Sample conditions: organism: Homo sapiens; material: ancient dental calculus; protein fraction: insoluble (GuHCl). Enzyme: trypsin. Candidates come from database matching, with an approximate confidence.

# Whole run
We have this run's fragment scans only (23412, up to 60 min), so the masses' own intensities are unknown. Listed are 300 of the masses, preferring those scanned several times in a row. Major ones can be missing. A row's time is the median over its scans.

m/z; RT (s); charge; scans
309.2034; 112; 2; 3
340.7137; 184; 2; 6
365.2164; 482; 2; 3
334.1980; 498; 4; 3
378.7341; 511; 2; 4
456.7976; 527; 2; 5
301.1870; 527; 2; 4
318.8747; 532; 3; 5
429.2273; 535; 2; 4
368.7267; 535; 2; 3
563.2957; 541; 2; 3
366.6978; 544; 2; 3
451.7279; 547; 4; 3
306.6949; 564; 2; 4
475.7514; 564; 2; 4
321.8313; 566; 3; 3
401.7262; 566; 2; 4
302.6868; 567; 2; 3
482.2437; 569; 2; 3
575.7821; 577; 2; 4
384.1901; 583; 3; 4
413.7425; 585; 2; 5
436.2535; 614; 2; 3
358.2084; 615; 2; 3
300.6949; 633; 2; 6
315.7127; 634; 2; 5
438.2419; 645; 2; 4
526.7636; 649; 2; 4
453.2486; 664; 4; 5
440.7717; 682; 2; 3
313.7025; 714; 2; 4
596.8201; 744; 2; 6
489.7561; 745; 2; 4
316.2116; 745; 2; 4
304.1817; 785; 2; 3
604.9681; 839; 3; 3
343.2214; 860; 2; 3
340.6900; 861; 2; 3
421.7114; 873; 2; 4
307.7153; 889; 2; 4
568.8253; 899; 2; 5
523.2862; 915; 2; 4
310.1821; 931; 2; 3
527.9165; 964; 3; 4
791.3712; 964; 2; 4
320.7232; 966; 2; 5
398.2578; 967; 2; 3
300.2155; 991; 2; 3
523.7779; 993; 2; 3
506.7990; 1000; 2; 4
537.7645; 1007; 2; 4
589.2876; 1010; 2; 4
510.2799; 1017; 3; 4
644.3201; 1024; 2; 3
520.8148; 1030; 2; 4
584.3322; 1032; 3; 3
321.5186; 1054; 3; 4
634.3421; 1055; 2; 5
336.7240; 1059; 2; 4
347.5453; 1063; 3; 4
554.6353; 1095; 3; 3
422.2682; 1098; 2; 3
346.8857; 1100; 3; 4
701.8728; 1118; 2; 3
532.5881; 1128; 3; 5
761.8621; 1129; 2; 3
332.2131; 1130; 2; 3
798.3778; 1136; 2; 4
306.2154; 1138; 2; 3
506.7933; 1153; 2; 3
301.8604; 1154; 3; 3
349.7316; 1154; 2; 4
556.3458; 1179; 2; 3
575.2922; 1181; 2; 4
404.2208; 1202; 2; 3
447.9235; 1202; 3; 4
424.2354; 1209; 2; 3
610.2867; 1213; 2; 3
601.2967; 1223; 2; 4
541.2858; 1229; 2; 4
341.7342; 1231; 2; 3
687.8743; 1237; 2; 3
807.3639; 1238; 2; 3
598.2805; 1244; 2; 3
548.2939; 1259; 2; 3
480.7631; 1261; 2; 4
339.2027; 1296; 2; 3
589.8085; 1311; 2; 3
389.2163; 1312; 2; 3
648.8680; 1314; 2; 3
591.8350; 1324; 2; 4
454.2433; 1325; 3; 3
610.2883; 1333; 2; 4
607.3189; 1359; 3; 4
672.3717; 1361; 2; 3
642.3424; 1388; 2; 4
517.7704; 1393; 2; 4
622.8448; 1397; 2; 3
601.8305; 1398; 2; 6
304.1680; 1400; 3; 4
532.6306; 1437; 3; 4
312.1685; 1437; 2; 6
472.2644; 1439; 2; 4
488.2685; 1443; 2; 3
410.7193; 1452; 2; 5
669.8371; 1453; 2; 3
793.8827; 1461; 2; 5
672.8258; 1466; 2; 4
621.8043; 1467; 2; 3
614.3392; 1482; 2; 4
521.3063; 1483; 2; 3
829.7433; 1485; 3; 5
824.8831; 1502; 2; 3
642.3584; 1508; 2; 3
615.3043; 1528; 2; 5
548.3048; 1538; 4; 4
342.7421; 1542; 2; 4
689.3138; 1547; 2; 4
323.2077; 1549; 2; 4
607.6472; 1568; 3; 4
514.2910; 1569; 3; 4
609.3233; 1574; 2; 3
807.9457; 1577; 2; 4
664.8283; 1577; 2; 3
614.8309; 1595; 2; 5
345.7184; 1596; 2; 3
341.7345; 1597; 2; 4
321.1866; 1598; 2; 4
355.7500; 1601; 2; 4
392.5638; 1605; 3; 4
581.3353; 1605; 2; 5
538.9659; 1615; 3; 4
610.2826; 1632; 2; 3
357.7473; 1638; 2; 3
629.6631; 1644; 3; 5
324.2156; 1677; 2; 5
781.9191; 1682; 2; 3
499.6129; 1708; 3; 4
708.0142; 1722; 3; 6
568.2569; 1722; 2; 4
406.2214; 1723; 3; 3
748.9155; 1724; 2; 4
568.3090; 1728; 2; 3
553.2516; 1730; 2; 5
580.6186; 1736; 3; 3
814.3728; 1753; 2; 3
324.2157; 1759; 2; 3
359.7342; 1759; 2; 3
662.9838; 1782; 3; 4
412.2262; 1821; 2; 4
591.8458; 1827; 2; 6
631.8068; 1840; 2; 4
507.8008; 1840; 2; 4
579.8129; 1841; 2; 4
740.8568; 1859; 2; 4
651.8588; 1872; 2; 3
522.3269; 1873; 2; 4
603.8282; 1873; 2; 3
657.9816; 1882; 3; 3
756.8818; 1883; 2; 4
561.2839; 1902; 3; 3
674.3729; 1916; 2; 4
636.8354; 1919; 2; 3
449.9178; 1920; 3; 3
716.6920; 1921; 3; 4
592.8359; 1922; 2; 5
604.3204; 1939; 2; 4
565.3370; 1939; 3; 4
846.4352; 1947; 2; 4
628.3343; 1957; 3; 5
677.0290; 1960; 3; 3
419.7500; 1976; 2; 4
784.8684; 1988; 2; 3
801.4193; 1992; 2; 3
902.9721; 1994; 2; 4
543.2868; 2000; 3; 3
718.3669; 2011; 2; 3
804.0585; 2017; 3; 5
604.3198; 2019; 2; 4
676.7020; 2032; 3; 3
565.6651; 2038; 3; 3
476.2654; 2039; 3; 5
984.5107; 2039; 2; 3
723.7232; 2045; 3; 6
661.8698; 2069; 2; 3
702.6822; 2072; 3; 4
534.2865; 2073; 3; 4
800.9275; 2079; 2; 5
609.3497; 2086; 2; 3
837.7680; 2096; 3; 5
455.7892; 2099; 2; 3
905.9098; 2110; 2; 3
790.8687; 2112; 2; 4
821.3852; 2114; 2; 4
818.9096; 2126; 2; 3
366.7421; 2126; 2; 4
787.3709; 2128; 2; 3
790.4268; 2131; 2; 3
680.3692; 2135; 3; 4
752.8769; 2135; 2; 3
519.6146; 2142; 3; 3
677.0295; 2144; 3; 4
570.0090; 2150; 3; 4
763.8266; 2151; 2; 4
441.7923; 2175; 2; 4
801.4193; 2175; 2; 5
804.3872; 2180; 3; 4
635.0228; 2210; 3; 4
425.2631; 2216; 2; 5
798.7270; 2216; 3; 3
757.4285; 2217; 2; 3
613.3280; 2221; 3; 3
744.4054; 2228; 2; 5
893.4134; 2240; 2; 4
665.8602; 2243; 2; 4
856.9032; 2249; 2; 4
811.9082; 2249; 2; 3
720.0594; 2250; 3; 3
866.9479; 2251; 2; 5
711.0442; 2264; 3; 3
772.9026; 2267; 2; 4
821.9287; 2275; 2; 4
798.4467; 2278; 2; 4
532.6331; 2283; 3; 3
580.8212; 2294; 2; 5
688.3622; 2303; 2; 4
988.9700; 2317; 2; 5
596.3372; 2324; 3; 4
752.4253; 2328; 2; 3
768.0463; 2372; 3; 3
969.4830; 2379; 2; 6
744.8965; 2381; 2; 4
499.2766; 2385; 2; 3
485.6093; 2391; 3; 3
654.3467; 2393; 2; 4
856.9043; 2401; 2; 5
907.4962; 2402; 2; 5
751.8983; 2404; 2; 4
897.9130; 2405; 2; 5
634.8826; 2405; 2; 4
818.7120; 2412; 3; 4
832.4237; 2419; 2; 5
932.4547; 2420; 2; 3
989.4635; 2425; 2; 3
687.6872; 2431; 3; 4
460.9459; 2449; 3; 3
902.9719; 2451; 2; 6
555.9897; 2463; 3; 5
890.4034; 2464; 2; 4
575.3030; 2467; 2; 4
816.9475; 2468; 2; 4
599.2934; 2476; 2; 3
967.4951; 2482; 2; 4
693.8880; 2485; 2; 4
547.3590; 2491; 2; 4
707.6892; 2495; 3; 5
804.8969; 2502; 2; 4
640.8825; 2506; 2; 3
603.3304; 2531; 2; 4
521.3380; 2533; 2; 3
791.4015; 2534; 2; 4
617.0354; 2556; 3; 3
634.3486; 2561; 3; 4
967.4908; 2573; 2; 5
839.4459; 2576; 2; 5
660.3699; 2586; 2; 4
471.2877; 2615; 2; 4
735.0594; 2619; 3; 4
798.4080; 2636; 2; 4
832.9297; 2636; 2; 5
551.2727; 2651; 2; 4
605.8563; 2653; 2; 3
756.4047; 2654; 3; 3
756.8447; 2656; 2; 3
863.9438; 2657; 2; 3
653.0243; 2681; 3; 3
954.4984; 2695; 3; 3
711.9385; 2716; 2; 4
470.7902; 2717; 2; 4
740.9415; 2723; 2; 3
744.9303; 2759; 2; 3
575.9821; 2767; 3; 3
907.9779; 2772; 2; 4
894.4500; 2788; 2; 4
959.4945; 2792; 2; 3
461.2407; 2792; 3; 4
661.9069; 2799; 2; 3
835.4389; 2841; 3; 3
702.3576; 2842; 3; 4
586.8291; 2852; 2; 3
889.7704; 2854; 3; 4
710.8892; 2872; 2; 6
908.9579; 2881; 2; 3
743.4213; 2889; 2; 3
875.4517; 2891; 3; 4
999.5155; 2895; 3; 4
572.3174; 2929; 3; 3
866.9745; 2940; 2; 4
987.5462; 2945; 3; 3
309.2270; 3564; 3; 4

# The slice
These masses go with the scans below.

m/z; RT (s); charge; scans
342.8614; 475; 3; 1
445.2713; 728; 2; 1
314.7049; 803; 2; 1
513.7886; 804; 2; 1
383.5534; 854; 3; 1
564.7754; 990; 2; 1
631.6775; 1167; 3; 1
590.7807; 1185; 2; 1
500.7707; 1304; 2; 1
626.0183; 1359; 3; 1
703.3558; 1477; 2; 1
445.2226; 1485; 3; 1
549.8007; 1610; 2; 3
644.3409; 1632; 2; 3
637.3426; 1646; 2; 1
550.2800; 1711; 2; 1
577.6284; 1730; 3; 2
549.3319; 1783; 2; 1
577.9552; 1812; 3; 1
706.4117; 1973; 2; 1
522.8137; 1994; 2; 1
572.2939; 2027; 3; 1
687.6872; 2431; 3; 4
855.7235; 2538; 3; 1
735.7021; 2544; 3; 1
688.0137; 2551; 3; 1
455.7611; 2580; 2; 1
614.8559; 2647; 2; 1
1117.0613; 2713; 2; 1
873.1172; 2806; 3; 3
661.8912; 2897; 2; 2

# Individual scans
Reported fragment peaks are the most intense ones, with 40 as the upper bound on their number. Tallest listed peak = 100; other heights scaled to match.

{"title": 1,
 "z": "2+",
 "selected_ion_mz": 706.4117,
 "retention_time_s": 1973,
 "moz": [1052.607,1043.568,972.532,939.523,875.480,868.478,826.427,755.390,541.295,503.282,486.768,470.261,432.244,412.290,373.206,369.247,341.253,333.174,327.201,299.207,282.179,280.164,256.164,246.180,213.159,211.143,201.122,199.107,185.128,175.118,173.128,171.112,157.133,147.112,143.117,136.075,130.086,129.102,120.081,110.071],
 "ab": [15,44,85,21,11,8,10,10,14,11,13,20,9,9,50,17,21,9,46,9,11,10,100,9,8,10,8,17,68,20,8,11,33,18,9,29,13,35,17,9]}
Labelled peaks:
- 129.102: y1-H2O
- 130.086: y1-NH3
- 143.117: int. AV-CO
- 147.112: y1
- 157.133: a2
- 171.112: int. AV
- 185.128: b2
- 201.122: y2-NH3
- 256.164: b3
- 282.179: int. IAP
- 327.201: int. AAIA
- 333.174: y3
- 341.253: a4
- 369.247: b4
- 373.206: int. SATL
- 432.244: y4
- 470.261: int. PSATL
- 486.768: y10++
- 503.282: y5
- 541.295: int. PSATLA
- 875.480: y9
- 972.532: y10
- 1043.568: y11
Candidate sequences:
* LAAIAPSATLAVDAK: confident

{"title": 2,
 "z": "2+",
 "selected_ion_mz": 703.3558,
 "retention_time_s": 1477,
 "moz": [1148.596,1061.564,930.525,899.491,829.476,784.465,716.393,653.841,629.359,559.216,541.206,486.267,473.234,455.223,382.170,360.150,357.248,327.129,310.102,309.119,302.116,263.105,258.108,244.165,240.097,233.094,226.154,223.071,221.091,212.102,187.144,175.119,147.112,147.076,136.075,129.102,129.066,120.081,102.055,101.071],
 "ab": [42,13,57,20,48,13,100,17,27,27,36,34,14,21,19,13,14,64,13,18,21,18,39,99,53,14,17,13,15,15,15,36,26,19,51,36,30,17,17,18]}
Labelled peaks:
- 101.071: immonium Q
- 102.055: a1
- 129.102: y1-H2O
- 147.112: y1
- 226.154: y2-H2O
- 233.094: int. MT
- 240.097: b2-H2O
- 244.165: y2
- 258.108: b2
- 327.129: b3-H2O
- 357.248: y3
- 559.216: b5-H2O
- 629.359: y7
- 716.393: y8
- 829.476: y9
- 930.525: y10
- 1061.564: y11
- 1148.596: y12
Candidate sequences:
* EQSMTISGGSALPK: confident

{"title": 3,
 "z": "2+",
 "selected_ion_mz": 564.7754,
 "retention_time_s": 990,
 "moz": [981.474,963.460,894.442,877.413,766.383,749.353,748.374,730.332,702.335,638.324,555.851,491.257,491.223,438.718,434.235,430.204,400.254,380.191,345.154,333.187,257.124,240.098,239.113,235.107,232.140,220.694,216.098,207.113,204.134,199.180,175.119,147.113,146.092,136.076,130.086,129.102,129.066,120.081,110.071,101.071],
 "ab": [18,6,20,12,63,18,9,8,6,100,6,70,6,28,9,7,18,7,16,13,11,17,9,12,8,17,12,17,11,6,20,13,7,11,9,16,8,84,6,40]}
Labelled peaks:
- 101.071: immonium Q
- 120.081: immonium F
- 175.119: y1
- 207.113: a2
- 216.098: int. SQ
- 232.140: y2
- 235.107: b2
- 257.124: int. QQ
- 333.187: y3
- 345.154: b3-H2O
- 434.235: y4
- 438.718: y8-H2O++
- 491.223: b4
- 491.257: y5
- 638.324: y6
- 748.374: y7-H2O
- 749.353: y7-NH3
- 766.383: y7
- 877.413: y8-NH3
- 894.442: y8
- 963.460: y9-H2O
- 981.474: y9
Candidate sequences:
* FSQQFGTTGR: confident

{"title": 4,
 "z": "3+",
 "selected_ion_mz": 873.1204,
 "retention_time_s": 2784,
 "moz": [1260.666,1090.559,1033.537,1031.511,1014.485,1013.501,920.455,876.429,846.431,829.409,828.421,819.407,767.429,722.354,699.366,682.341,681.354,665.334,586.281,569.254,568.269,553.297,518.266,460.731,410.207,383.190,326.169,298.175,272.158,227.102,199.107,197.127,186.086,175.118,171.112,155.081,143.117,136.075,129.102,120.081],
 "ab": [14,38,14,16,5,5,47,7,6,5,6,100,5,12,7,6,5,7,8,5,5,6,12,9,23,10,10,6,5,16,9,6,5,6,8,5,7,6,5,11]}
Labelled peaks:
- 120.081: immonium F
- 143.117: int. GL-CO
- 155.081: int. PG
- 171.112: int. GL
- 175.118: y1
- 186.086: int. NA
- 199.107: int. TP
- 227.102: int. PE
- 272.158: b3
- 326.169: int. PEV
- 383.190: int. PEVG
- 410.207: y8++
- 460.731: y9++
- 518.266: y5
- 553.297: int. PEVGLG
- 665.334: y6
- 722.354: y7
- 819.407: y8
- 920.455: y9
- 1033.537: y10
- 1090.559: y11
- 1260.666: y13
Candidate sequences:
* IASSNARFGQPEVGLGITPGFGGTQR: fairly confident

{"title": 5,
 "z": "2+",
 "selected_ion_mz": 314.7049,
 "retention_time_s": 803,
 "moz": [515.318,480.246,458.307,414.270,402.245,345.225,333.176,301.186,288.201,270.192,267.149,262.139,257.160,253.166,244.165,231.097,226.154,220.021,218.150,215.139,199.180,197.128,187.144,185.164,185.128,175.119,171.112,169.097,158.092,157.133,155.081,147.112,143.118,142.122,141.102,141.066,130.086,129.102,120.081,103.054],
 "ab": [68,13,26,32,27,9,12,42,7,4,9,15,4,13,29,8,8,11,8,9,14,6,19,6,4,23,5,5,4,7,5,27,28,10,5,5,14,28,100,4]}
Labelled peaks: -
Candidate sequences: no peptide assigned

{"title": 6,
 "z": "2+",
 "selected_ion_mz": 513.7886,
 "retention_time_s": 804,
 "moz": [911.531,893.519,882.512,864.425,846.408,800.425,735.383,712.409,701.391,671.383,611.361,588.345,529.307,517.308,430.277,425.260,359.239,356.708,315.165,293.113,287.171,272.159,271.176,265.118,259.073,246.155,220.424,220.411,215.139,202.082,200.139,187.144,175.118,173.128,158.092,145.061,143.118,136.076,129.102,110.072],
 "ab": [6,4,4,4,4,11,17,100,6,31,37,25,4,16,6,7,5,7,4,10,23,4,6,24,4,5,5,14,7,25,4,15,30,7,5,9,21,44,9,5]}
Labelled peaks:
- 110.072: immonium H
- 145.061: b2
- 158.092: y1-NH3
- 175.118: y1
- 187.144: int. IT-CO
- 202.082: b3
- 215.139: int. IT
- 271.176: y2-NH3
- 272.159: int. GIT
- 287.171: a4
- 315.165: b4
- 356.708: y6++
- 425.260: y3
- 611.361: y5
- 712.409: y6
- 882.512: y8
Candidate sequences:
* SGGITVSHLR: confident

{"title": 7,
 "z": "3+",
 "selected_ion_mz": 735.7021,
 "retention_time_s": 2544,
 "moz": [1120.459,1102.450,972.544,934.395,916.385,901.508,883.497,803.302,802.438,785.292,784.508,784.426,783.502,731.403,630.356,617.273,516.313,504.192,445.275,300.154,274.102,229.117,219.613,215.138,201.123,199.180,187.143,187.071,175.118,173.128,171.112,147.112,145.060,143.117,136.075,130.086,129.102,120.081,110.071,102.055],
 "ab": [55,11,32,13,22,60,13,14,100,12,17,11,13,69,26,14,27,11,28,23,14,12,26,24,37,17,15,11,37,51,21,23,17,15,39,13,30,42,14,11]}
Labelled peaks:
- 102.055: immonium E
- 129.102: y1-H2O
- 130.086: y1-NH3
- 143.117: int. AV-CO
- 145.060: b2
- 147.112: y1
- 171.112: int. AV
- 187.071: int. GE
- 187.143: int. TI-CO
- 201.123: int. DL-CO
- 215.138: int. TI
- 229.117: int. DL
- 274.102: b3
- 300.154: int. IAD
- 445.275: y4
- 504.192: b5
- 516.313: y5
- 630.356: y6
- 731.403: y7
- 784.426: y8-H2O
- 802.438: y8
- 803.302: b8-H2O
- 883.497: y9-H2O
- 901.508: y9
- 916.385: b9-H2O
- 934.395: b9
- 972.544: y10
- 1102.450: b11-H2O
- 1120.459: b11
Candidate sequences:
* SGETEDTTIADLAVATNAGQIK: confident

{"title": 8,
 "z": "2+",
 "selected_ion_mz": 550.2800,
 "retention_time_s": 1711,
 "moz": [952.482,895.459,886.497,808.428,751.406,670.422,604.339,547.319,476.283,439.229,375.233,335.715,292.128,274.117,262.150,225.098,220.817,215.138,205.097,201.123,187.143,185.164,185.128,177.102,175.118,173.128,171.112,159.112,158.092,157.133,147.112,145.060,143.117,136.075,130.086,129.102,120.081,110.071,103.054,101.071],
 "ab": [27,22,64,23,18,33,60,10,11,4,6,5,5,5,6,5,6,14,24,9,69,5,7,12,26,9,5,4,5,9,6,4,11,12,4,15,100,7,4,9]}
Labelled peaks:
- 120.081: immonium F
- 145.060: int. GS
- 158.092: y1-NH3
- 173.128: int. LS-CO
- 175.118: y1
- 177.102: a2
- 187.143: int. TL-CO
- 201.123: int. LS
- 205.097: b2
- 215.138: int. TL
- 262.150: y2
- 274.117: b3-H2O
- 292.128: b3
- 375.233: y3
- 439.229: y9-H2O++
- 476.283: y4
- 547.319: y5
- 604.339: y6
- 751.406: y7
- 808.428: y8
- 895.459: y9
- 952.482: y10
Candidate sequences:
* FGSGFGATLSR: confident

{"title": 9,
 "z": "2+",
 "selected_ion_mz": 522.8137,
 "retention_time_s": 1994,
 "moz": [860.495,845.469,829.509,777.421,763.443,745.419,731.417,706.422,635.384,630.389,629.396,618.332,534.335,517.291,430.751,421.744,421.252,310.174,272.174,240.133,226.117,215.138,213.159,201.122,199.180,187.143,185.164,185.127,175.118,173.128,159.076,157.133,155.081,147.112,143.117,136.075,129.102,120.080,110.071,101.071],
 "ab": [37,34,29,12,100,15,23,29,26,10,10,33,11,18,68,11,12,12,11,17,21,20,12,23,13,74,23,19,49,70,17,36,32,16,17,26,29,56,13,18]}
Labelled peaks:
- 120.080: immonium F
- 155.081: int. PG
- 157.133: a2
- 175.118: y1
- 185.127: b2
- 187.143: int. TL-CO
- 215.138: int. TL
- 226.117: int. APG
- 421.252: y3
- 421.744: y8-H2O++
- 430.751: y8++
- 534.335: y4
- 635.384: y5
- 706.422: y6
- 763.443: y7
- 860.495: y8
Candidate sequences:
* LAPGATLFVR: confident

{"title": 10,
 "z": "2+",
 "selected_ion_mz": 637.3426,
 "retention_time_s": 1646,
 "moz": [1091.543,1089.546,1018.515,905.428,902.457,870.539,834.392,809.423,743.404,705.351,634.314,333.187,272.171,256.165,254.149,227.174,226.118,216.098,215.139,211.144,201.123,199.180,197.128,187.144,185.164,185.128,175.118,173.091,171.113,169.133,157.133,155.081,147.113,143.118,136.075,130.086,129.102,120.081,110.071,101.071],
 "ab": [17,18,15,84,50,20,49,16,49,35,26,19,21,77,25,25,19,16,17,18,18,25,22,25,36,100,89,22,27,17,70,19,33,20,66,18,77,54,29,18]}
Labelled peaks:
- 155.081: int. AT-H2O
- 157.133: a2
- 173.091: int. AT
- 175.118: y1
- 185.128: b2
- 256.165: b3
- 333.187: y3
- 634.314: y6
- 705.351: y7
- 834.392: y8
- 905.428: y9
- 1018.515: y10
- 1089.546: y11
Candidate sequences:
* ALALAEAATESAR: confident

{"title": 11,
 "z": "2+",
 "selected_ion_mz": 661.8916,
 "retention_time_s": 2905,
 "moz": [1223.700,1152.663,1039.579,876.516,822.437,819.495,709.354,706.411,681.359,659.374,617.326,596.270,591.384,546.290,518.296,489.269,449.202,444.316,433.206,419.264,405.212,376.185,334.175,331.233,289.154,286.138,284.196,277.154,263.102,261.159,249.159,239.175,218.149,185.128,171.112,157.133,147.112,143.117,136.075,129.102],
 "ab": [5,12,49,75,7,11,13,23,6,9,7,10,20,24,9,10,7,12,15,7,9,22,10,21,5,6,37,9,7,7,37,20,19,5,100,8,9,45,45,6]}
Labelled peaks:
- 129.102: y1-H2O
- 136.075: immonium Y
- 143.117: a2
- 147.112: y1
- 157.133: int. AL-CO
- 171.112: b2
- 185.128: int. AL
- 218.149: y2
- 249.159: int. LY-CO
- 261.159: int. FL
- 263.102: int. DF
- 277.154: int. LY
- 284.196: b3
- 286.138: int. GID
- 331.233: y3
- 334.175: int. LYG
- 376.185: int. IDF
- 405.212: int. ALYG
- 433.206: int. GIDF
- 444.316: y4
- 449.202: int. YGID
- 489.269: int. IDFL
- 591.384: y5
- 706.411: y6
- 819.495: y7
- 876.516: y8
- 1039.579: y9
- 1152.663: y10
- 1223.700: y11
Candidate sequences:
* VALYGIDFLIAK: confident

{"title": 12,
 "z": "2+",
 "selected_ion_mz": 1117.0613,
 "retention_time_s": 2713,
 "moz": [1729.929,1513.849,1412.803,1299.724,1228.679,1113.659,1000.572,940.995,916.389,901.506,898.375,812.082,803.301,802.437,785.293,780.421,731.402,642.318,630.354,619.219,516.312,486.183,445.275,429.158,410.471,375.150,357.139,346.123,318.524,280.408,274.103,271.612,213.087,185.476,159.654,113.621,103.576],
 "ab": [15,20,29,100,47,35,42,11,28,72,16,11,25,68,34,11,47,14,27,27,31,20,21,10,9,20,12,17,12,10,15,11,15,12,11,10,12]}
Labelled peaks: -
Candidate sequences: unassigned

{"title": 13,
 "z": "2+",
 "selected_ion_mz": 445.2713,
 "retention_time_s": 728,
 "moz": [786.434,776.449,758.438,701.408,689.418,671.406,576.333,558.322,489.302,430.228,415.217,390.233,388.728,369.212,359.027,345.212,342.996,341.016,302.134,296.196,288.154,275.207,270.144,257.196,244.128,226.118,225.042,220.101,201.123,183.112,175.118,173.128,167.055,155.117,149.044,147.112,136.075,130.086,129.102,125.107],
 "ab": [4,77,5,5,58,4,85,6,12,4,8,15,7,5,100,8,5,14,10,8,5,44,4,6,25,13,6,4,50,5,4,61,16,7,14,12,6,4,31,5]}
Labelled peaks:
- 129.102: y1-H2O
- 130.086: y1-NH3
- 147.112: y1
- 173.128: a2
- 183.112: b2-H2O
- 201.123: b2
- 244.128: int. DK
- 257.196: y2-H2O
- 270.144: int. SIS-H2O
- 275.207: y2
- 288.154: int. SIS
- 296.196: b3-H2O
- 302.134: int. SVD
- 345.212: y6++
- 388.728: y7++
- 390.233: y3
- 415.217: int. ISVD
- 430.228: int. SVDK
- 489.302: y4
- 558.322: y5-H2O
- 576.333: y5
- 671.406: y6-H2O
- 689.418: y6
- 758.438: y7-H2O
- 776.449: y7
Candidate sequences:
* LSISVDKK: confident

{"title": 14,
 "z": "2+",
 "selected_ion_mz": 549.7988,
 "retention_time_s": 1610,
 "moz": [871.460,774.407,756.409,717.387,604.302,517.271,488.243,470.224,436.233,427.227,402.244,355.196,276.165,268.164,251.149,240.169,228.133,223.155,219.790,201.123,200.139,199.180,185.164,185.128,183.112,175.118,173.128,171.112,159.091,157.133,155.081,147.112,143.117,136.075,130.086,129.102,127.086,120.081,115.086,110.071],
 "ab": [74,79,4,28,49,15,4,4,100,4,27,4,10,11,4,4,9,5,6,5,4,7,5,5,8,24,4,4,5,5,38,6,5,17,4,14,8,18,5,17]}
Labelled peaks:
- 127.086: int. PG-CO
- 143.117: int. GL-CO
- 155.081: int. PG
- 171.112: int. GL
- 173.128: int. LS-CO
- 175.118: y1
- 183.112: int. LS-H2O
- 200.139: a3
- 201.123: int. LS
- 228.133: b3
- 268.164: int. PGL
- 355.196: int. PGLS
- 402.244: y3
- 427.227: y8-H2O++
- 436.233: y8++
- 470.224: int. PGLSD
- 517.271: y4
- 604.302: y5
- 717.387: y6
- 774.407: y7
- 871.460: y8
Candidate sequences:
* AGVPGLSDNIR: confident

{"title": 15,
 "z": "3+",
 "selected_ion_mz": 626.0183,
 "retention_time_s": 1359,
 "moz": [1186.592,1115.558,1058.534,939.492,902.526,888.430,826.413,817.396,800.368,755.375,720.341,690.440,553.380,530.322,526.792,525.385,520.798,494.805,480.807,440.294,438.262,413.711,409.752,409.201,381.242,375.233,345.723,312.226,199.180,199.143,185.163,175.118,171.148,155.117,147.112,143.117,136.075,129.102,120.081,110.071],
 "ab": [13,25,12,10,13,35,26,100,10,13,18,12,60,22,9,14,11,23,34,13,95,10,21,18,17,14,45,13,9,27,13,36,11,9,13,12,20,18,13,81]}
Labelled peaks:
- 110.071: immonium H
- 175.118: y1
- 345.723: b6++
- 381.242: b7++
- 409.201: y8++
- 409.752: b8++
- 438.262: b9++
- 440.294: b4
- 494.805: b10++
- 525.385: a5
- 530.322: b11++
- 553.380: b5
- 690.440: b6
- 720.341: y7
- 800.368: y8-NH3
- 817.396: y8
- 888.430: y9
- 1058.534: y11
- 1115.558: y12
- 1186.592: y13
Candidate sequences:
* RVAIIHAGGLAPGMNTAAR: confident

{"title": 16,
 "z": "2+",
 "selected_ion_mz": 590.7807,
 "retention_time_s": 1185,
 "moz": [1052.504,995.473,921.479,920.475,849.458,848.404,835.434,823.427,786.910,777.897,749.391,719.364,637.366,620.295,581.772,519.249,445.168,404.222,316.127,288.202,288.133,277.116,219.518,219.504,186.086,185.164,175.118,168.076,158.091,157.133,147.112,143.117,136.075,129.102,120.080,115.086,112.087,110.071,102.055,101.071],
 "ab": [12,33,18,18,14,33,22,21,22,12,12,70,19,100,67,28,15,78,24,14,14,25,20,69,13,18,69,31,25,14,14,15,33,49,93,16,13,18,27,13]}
Labelled peaks:
- 101.071: a1
- 102.055: immonium E
- 112.087: immonium R-NH3
- 120.080: immonium F
- 158.091: a2
- 168.076: b2-H2O
- 175.118: y1
- 186.086: b2
- 277.116: int. FE
- 316.127: b3-NH3
- 404.222: y4
- 445.168: b4-NH3
- 519.249: y5
- 581.772: prec-H2O++
- 620.295: y6
- 719.364: y7
- 848.404: y8
- 995.473: y9
Candidate sequences:
* QGFEVTDASAR: fairly confident

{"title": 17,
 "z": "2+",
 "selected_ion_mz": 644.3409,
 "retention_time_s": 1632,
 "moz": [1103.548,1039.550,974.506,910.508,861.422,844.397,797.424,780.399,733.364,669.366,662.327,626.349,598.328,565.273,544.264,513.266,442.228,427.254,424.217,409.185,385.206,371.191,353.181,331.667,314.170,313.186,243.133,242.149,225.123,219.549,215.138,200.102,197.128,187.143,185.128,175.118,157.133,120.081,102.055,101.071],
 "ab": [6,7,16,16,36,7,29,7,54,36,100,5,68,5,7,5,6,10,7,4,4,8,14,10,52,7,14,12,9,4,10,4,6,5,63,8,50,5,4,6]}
Labelled peaks:
- 101.071: immonium Q
- 102.055: immonium E
- 157.133: a2
- 175.118: y1
- 185.128: b2
- 200.102: int. QA
- 215.138: int. LE-CO
- 225.123: int. LE-H2O
- 242.149: int. LQ
- 243.133: int. LE
- 313.186: int. LQA
- 314.170: b3
- 331.667: y6++
- 353.181: int. ELQ-H2O
- 371.191: int. ELQ
- 409.185: y3
- 427.254: b4
- 442.228: int. ELQA
- 565.273: y5
- 598.328: y6-CH4SO
- 626.349: b6
- 662.327: y6
- 669.366: y7-CH4SO
- 733.364: y7
- 797.424: y8-CH4SO
- 844.397: y8-NH3
- 861.422: y8
- 910.508: y9-CH4SO
- 974.506: y9
- 1039.550: y10-CH4SO
- 1103.548: y10
Candidate sequences:
* ALELQAPGVM[Oxidation]SR: confident

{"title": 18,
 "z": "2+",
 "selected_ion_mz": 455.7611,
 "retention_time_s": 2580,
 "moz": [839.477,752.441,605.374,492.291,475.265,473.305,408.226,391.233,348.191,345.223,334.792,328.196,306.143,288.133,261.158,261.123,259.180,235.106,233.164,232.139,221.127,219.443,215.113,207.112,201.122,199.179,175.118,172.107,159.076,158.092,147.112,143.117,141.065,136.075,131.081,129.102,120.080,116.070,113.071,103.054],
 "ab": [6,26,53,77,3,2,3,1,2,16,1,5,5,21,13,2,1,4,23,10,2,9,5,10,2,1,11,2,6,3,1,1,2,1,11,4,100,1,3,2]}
Labelled peaks:
- 120.080: immonium F
- 131.081: a2
- 141.065: b2-H2O
- 158.092: y1-NH3
- 159.076: b2
- 175.118: y1
- 207.112: int. SF-CO
- 215.113: y2-NH3
- 232.139: y2
- 233.164: int. FL-CO
- 235.106: int. SF
- 261.158: int. FL
- 288.133: b3-H2O
- 306.143: b3
- 328.196: y3-NH3
- 345.223: y3
- 348.191: int. SFL
- 408.226: int. FLF
- 475.265: y4-NH3
- 492.291: y4
- 605.374: y5
- 752.441: y6
- 839.477: y7
Candidate sequences:
* ASFLFLGR: confident

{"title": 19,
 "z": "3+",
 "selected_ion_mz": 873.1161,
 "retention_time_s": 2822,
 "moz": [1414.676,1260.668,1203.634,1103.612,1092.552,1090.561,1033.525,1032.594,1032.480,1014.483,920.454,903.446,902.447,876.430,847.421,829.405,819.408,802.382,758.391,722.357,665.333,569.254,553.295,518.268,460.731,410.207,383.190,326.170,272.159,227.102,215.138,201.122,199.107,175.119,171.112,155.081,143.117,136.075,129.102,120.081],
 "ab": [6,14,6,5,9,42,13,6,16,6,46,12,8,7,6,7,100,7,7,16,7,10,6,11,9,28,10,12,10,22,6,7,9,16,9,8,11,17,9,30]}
The same precursor as scan 4. Recurring here: that scan's y6, y7, y8, y8++, y9, y9++, y11 and y13.
Labelled peaks:
- 120.081: immonium F
- 143.117: int. GL-CO
- 155.081: int. PG
- 171.112: int. GL
- 175.119: y1
- 199.107: int. TP
- 215.138: int. IT
- 227.102: int. PE
- 272.159: b3
- 326.170: int. PEV
- 383.190: int. PEVG
- 410.207: y8++
- 460.731: y9++
- 518.268: y5
- 553.295: int. PEVGLG
- 665.333: y6
- 722.357: y7
- 802.382: y8-NH3
- 819.408: y8
- 902.447: y9-H2O
- 920.454: y9
- 1090.561: y11
- 1203.634: y12
- 1260.668: y13
Candidate sequences:
* IASSNARFGQPEVGLGITPGFGGTQR: fairly confident

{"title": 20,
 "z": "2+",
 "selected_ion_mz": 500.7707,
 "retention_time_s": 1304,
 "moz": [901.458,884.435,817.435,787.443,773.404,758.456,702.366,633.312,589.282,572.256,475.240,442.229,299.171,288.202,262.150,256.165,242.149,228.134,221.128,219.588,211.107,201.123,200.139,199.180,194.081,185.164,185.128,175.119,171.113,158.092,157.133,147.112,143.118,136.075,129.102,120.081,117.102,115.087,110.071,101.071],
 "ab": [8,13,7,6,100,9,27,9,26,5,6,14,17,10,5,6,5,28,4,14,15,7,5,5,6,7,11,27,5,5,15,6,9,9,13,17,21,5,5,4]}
Labelled peaks:
- 101.071: immonium Q
- 157.133: int. AI-CO
- 158.092: y1-NH3
- 175.119: y1
- 185.128: int. AI
- 200.139: a2
- 211.107: b2-NH3
- 228.134: b2
- 299.171: b3
- 475.240: y3
- 572.256: y4-NH3
- 589.282: y4
- 702.366: y5
- 773.404: y6
- 884.435: y7-NH3
- 901.458: y7
Candidate sequences:
* VQAINWNR: confident

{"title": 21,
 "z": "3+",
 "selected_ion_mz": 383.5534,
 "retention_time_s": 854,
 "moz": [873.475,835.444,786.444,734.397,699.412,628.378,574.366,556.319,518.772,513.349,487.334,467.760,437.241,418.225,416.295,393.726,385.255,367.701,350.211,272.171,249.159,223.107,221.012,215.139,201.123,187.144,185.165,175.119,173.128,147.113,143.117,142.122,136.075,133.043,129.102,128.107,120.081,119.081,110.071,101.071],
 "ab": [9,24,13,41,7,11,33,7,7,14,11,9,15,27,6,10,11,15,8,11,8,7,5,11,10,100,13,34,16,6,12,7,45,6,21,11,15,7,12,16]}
Labelled peaks:
- 133.043: immonium C(cam)
- 173.128: int. VT-CO
- 175.119: y1
- 187.144: a2
- 201.123: int. VT
- 215.139: b2
- 367.701: y6++
- 416.295: y3
- 418.225: y7++
- 467.760: y8++
- 487.334: y4
- 574.366: y5
- 734.397: y6
- 835.444: y7
Candidate sequences:
* TIVTC[Carbamidomethyl]SALKR: confident

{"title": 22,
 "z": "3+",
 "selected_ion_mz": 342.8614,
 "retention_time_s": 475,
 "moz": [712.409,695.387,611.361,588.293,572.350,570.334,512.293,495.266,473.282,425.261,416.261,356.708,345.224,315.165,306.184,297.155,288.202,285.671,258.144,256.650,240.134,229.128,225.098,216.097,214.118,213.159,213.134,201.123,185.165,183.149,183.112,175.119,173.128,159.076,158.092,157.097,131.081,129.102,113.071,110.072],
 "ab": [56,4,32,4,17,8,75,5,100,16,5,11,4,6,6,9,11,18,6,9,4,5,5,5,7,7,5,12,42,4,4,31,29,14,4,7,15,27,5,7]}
Same neutral mass as scan 6, in a different charge state, but 5 min earlier. Recurring here: scan 6's b4, y1, y3, y5, y6 and y6++.
Labelled peaks:
- 110.072: immonium H
- 158.092: y1-NH3
- 173.128: int. TV-CO
- 175.119: y1
- 183.112: int. TV-H2O
- 201.123: int. TV
- 213.134: y3++
- 225.098: int. SH
- 256.650: y4++
- 288.202: y2
- 297.155: b4-H2O
- 306.184: y5++
- 315.165: b4
- 356.708: y6++
- 425.261: y3
- 495.266: y4-NH3
- 512.293: y4
- 611.361: y5
- 695.387: y6-NH3
- 712.409: y6
Candidate sequences:
* SGGITVSHLR: confident

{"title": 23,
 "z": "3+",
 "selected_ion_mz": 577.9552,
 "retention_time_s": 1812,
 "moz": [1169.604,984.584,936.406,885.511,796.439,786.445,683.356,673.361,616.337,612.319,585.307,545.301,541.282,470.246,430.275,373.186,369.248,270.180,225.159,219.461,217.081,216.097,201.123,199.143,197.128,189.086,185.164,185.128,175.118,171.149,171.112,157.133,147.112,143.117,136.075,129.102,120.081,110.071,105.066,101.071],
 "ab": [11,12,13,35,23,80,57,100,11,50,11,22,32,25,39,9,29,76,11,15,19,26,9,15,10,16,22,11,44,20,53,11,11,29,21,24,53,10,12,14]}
Labelled peaks:
- 101.071: immonium Q
- 110.071: immonium H
- 120.081: immonium F
- 175.118: y1
- 216.097: b2
- 470.246: y4
- 541.282: y5
- 585.307: y11++
- 612.319: y6
- 683.356: y7
- 796.439: y8
- 936.406: b8
- 1169.604: y11
Candidate sequences:
* SQVM[Oxidation]TPFQ[Deamidated]IAAAGTHR: fairly confident

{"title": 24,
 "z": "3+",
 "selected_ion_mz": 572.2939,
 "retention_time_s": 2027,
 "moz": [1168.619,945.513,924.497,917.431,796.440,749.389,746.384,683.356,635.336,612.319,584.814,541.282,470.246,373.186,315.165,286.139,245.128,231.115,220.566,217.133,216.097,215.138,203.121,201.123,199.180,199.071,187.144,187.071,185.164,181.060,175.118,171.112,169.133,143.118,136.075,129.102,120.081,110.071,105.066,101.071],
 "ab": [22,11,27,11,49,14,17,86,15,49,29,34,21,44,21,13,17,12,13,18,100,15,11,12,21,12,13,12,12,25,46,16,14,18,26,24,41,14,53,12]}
Compared with scan 23, this peptide measures about 16.98 Da lighter. Shared peaks include scan 23's b2, y1, y4, y5, y6, y7 and y8.
Labelled peaks:
- 101.071: immonium Q
- 110.071: immonium H
- 120.081: immonium F
- 175.118: y1
- 199.071: b2-NH3
- 203.121: int. VM-CO
- 216.097: b2
- 217.133: int. PF-CO
- 231.115: int. VM
- 245.128: int. PF
- 315.165: b3
- 373.186: int. PFQ
- 470.246: y4
- 541.282: y5
- 584.814: y11++
- 612.319: y6
- 635.336: y12++
- 683.356: y7
- 796.440: y8
- 924.497: y9
- 1168.619: y11
Candidate sequences:
* SQVMTPFQIAAAGTHR: confident

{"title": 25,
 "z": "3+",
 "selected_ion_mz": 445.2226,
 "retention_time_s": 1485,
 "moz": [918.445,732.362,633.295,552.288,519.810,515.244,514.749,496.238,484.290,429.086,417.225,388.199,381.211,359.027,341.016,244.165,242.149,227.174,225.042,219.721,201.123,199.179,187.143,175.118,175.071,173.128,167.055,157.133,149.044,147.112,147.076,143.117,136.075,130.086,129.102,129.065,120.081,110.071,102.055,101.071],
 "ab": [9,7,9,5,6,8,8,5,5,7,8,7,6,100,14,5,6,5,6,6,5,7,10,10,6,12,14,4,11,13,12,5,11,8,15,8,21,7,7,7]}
Labelled peaks: -
Candidate sequences: no peptide assigned

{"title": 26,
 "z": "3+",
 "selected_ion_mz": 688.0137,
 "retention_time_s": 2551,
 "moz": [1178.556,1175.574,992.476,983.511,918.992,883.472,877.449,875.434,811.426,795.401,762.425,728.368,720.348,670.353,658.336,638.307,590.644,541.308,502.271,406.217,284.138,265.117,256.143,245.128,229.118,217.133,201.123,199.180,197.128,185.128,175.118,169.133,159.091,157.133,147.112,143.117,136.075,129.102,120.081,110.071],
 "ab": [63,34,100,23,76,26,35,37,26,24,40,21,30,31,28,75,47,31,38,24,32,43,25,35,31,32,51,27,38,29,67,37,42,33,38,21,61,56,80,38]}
Labelled peaks:
- 110.071: immonium H
- 120.081: immonium F
- 129.102: y1-H2O
- 136.075: immonium Y
- 147.112: y1
- 201.123: y2-NH3
- 265.117: a2
- 406.217: y7++
- 590.644: y17+++
- 658.336: y13++
- 811.426: y7
Candidate sequences:
* EYPPFIYGGAGVHVN[Deamidated]ELAK: tentative

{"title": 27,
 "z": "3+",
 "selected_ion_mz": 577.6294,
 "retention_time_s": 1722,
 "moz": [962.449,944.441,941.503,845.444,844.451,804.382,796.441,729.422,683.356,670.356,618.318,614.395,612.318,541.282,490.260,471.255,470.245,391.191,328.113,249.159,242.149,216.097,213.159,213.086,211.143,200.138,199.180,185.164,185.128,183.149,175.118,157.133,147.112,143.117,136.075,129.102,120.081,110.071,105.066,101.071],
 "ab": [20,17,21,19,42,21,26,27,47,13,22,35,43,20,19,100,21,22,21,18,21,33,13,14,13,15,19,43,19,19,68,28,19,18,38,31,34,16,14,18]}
Compared with scan 23, the neutral mass is about 0.98 Da lighter. The peaks in common include that scan's b2, y1, y4, y5, y6, y7 and y8.
Labelled peaks:
- 101.071: immonium Q
- 110.071: immonium H
- 120.081: immonium F
- 175.118: y1
- 216.097: b2
- 470.245: y4
- 541.282: y5
- 612.318: y6
- 683.356: y7
- 796.441: y8
Candidate sequences:
* SQVM[Oxidation]TPFQIAAAGTHR: fairly confident

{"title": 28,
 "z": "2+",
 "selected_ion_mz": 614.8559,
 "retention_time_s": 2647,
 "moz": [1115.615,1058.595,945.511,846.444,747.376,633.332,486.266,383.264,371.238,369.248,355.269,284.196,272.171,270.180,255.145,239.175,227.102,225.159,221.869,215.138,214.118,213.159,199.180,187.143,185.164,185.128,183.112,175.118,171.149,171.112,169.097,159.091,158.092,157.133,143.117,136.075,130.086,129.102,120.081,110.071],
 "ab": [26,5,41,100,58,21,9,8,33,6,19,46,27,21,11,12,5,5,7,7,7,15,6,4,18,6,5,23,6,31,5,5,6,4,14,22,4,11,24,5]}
Labelled peaks:
- 120.081: immonium F
- 143.117: a2
- 158.092: y1-NH3
- 171.112: b2
- 175.118: y1
- 185.164: int. LV-CO
- 213.159: int. LV
- 214.118: int. VN
- 255.145: y2-NH3
- 270.180: int. GLV
- 272.171: y2
- 284.196: b3
- 355.269: a4
- 369.248: int. GLVV
- 371.238: y3
- 383.264: b4
- 486.266: y4
- 633.332: y5
- 747.376: y6
- 846.444: y7
- 945.511: y8
- 1058.595: y9
- 1115.615: y10
Candidate sequences:
* IGLVVNFDVPR: confident

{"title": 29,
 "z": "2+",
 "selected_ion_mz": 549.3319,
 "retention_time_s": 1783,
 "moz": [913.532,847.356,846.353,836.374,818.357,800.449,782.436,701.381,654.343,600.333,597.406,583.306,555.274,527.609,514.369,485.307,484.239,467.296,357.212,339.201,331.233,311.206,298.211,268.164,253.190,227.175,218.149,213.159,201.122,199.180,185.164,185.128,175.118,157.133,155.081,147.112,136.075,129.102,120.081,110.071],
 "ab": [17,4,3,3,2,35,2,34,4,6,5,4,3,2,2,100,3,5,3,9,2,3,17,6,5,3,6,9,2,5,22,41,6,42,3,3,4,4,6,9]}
Labelled peaks:
- 129.102: y1-H2O
- 147.112: y1
- 155.081: int. PG
- 157.133: a2
- 185.128: b2
- 185.164: int. IV-CO
- 199.180: int. LI-CO
- 201.122: y2-NH3
- 213.159: int. IV
- 218.149: y2
- 227.175: int. LI
- 268.164: int. PGL
- 298.211: b3
- 331.233: y3
- 339.201: int. PGLA
- 485.307: y5
- 583.306: y6-NH3
- 600.333: y6
- 701.381: y7
- 782.436: y8-H2O
- 800.449: y8
- 913.532: y9
Candidate sequences:
* ALIVTDPGLAK: confident

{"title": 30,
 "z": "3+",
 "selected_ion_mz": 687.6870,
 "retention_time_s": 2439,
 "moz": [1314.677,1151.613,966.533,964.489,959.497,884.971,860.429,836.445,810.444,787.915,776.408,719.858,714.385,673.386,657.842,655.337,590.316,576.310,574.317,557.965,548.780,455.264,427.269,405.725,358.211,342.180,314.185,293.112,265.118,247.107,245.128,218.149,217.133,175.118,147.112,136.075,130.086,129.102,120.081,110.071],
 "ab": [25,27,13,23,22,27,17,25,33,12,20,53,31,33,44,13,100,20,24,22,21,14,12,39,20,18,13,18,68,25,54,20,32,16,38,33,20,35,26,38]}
Labelled peaks:
- 110.071: immonium H
- 120.081: immonium F
- 129.102: y1-H2O
- 130.086: y1-NH3
- 136.075: immonium Y
- 147.112: y1
- 217.133: int. PF-CO
- 218.149: y2
- 245.128: int. PF
- 265.118: a2
- 293.112: b2
- 342.180: int. PPF
- 358.211: int. PFI
- 405.725: y7++
- 455.264: y8++
- 557.965: y16+++
- 574.317: y5
- 576.310: y12++
- 590.316: y17+++
- 657.842: y13++
- 673.386: y6
- 714.385: y14++
- 787.915: y15++
- 810.444: y7
- 836.445: y16++
- 884.971: y17++
- 966.533: y9
- 1151.613: y12
- 1314.677: y13
Candidate sequences:
* EYPPFIYGGAGVHVNELAK: confident

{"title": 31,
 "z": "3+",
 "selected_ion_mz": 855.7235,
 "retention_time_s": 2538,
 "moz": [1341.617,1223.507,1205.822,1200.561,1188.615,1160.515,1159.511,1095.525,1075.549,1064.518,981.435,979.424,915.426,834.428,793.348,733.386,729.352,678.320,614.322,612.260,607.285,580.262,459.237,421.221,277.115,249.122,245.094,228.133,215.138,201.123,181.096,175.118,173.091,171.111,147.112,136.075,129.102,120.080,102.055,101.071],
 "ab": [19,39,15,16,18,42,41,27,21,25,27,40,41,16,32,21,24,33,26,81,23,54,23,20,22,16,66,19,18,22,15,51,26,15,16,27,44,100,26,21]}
Labelled peaks: -
Candidate sequences: no confident match

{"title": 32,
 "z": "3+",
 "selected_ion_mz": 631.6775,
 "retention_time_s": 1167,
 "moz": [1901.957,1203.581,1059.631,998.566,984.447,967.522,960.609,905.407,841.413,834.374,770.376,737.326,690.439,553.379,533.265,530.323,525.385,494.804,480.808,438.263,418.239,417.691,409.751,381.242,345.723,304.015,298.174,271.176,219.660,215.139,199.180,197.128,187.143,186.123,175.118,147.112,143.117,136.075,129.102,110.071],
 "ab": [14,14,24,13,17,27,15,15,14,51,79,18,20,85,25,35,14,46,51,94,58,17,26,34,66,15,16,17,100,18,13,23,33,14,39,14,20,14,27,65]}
Against scan 15, this peptide measures about 16.98 Da heavier. The peaks in common include scan 15's b6, b6++, b7++, b8++, b9++, b10++, b11++ and y1. Shifted by that mass, divided by the ion's charge: scan 15's y7 to 737.326, y8 to 834.374, y8++ to 417.691, y9 to 905.407, y13 to 1203.581.
Labelled peaks:
- 110.071: immonium H
- 175.118: y1
- 345.723: b6++
- 381.242: b7++
- 409.751: b8++
- 417.691: y8++
- 418.239: y4
- 438.263: b9++
- 494.804: b10++
- 525.385: a5
- 530.323: b11++
- 533.265: y5
- 553.379: b5
- 690.439: b6
- 737.326: y7
- 770.376: y8-CH4SO
- 834.374: y8
- 841.413: y9-CH4SO
- 905.407: y9
- 1059.631: b11
- 1203.581: y13
Candidate sequences:
* RVAIIHAGGLAPGM[Oxidation]N[Deamidated]TAAR: leaning
* RVAIIHAGGLAP[Oxidation]GMN[Deamidated]TAAR: doubtful

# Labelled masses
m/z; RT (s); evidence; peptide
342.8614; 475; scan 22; SGGITVSHLR
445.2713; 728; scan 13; LSISVDKK
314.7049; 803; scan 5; no label
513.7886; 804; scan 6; SGGITVSHLR
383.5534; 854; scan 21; TIVTC[Carbamidomethyl]SALKR
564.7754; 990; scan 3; FSQQFGTTGR
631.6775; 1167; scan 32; RVAIIHAGGLAPGM[Oxidation]N[Deamidated]TAAR (site uncertain)
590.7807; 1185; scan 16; QGFEVTDASAR
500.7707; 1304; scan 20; VQAINWNR
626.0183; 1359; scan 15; RVAIIHAGGLAPGMNTAAR
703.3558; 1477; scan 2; EQSMTISGGSALPK
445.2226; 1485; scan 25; no label
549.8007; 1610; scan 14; AGVPGLSDNIR
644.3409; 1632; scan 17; ALELQAPGVM[Oxidation]SR
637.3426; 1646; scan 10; ALALAEAATESAR
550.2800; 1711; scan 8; FGSGFGATLSR
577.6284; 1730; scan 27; SQVM[Oxidation]TPFQIAAAGTHR
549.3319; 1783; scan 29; ALIVTDPGLAK
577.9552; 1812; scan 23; SQVM[Oxidation]TPFQ[Deamidated]IAAAGTHR
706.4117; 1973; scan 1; LAAIAPSATLAVDAK
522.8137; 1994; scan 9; LAPGATLFVR
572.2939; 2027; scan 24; SQVMTPFQIAAAGTHR
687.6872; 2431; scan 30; EYPPFIYGGAGVHVNELAK
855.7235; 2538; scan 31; no label
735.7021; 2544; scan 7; SGETEDTTIADLAVATNAGQIK
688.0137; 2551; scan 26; EYPPFIYGGAGVHVN[Deamidated]ELAK (only a guess)
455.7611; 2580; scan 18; ASFLFLGR
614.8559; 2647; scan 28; IGLVVNFDVPR
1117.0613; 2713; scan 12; no label
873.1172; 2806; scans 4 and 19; IASSNARFGQPEVGLGITPGFGGTQR
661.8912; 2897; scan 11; VALYGIDFLIAK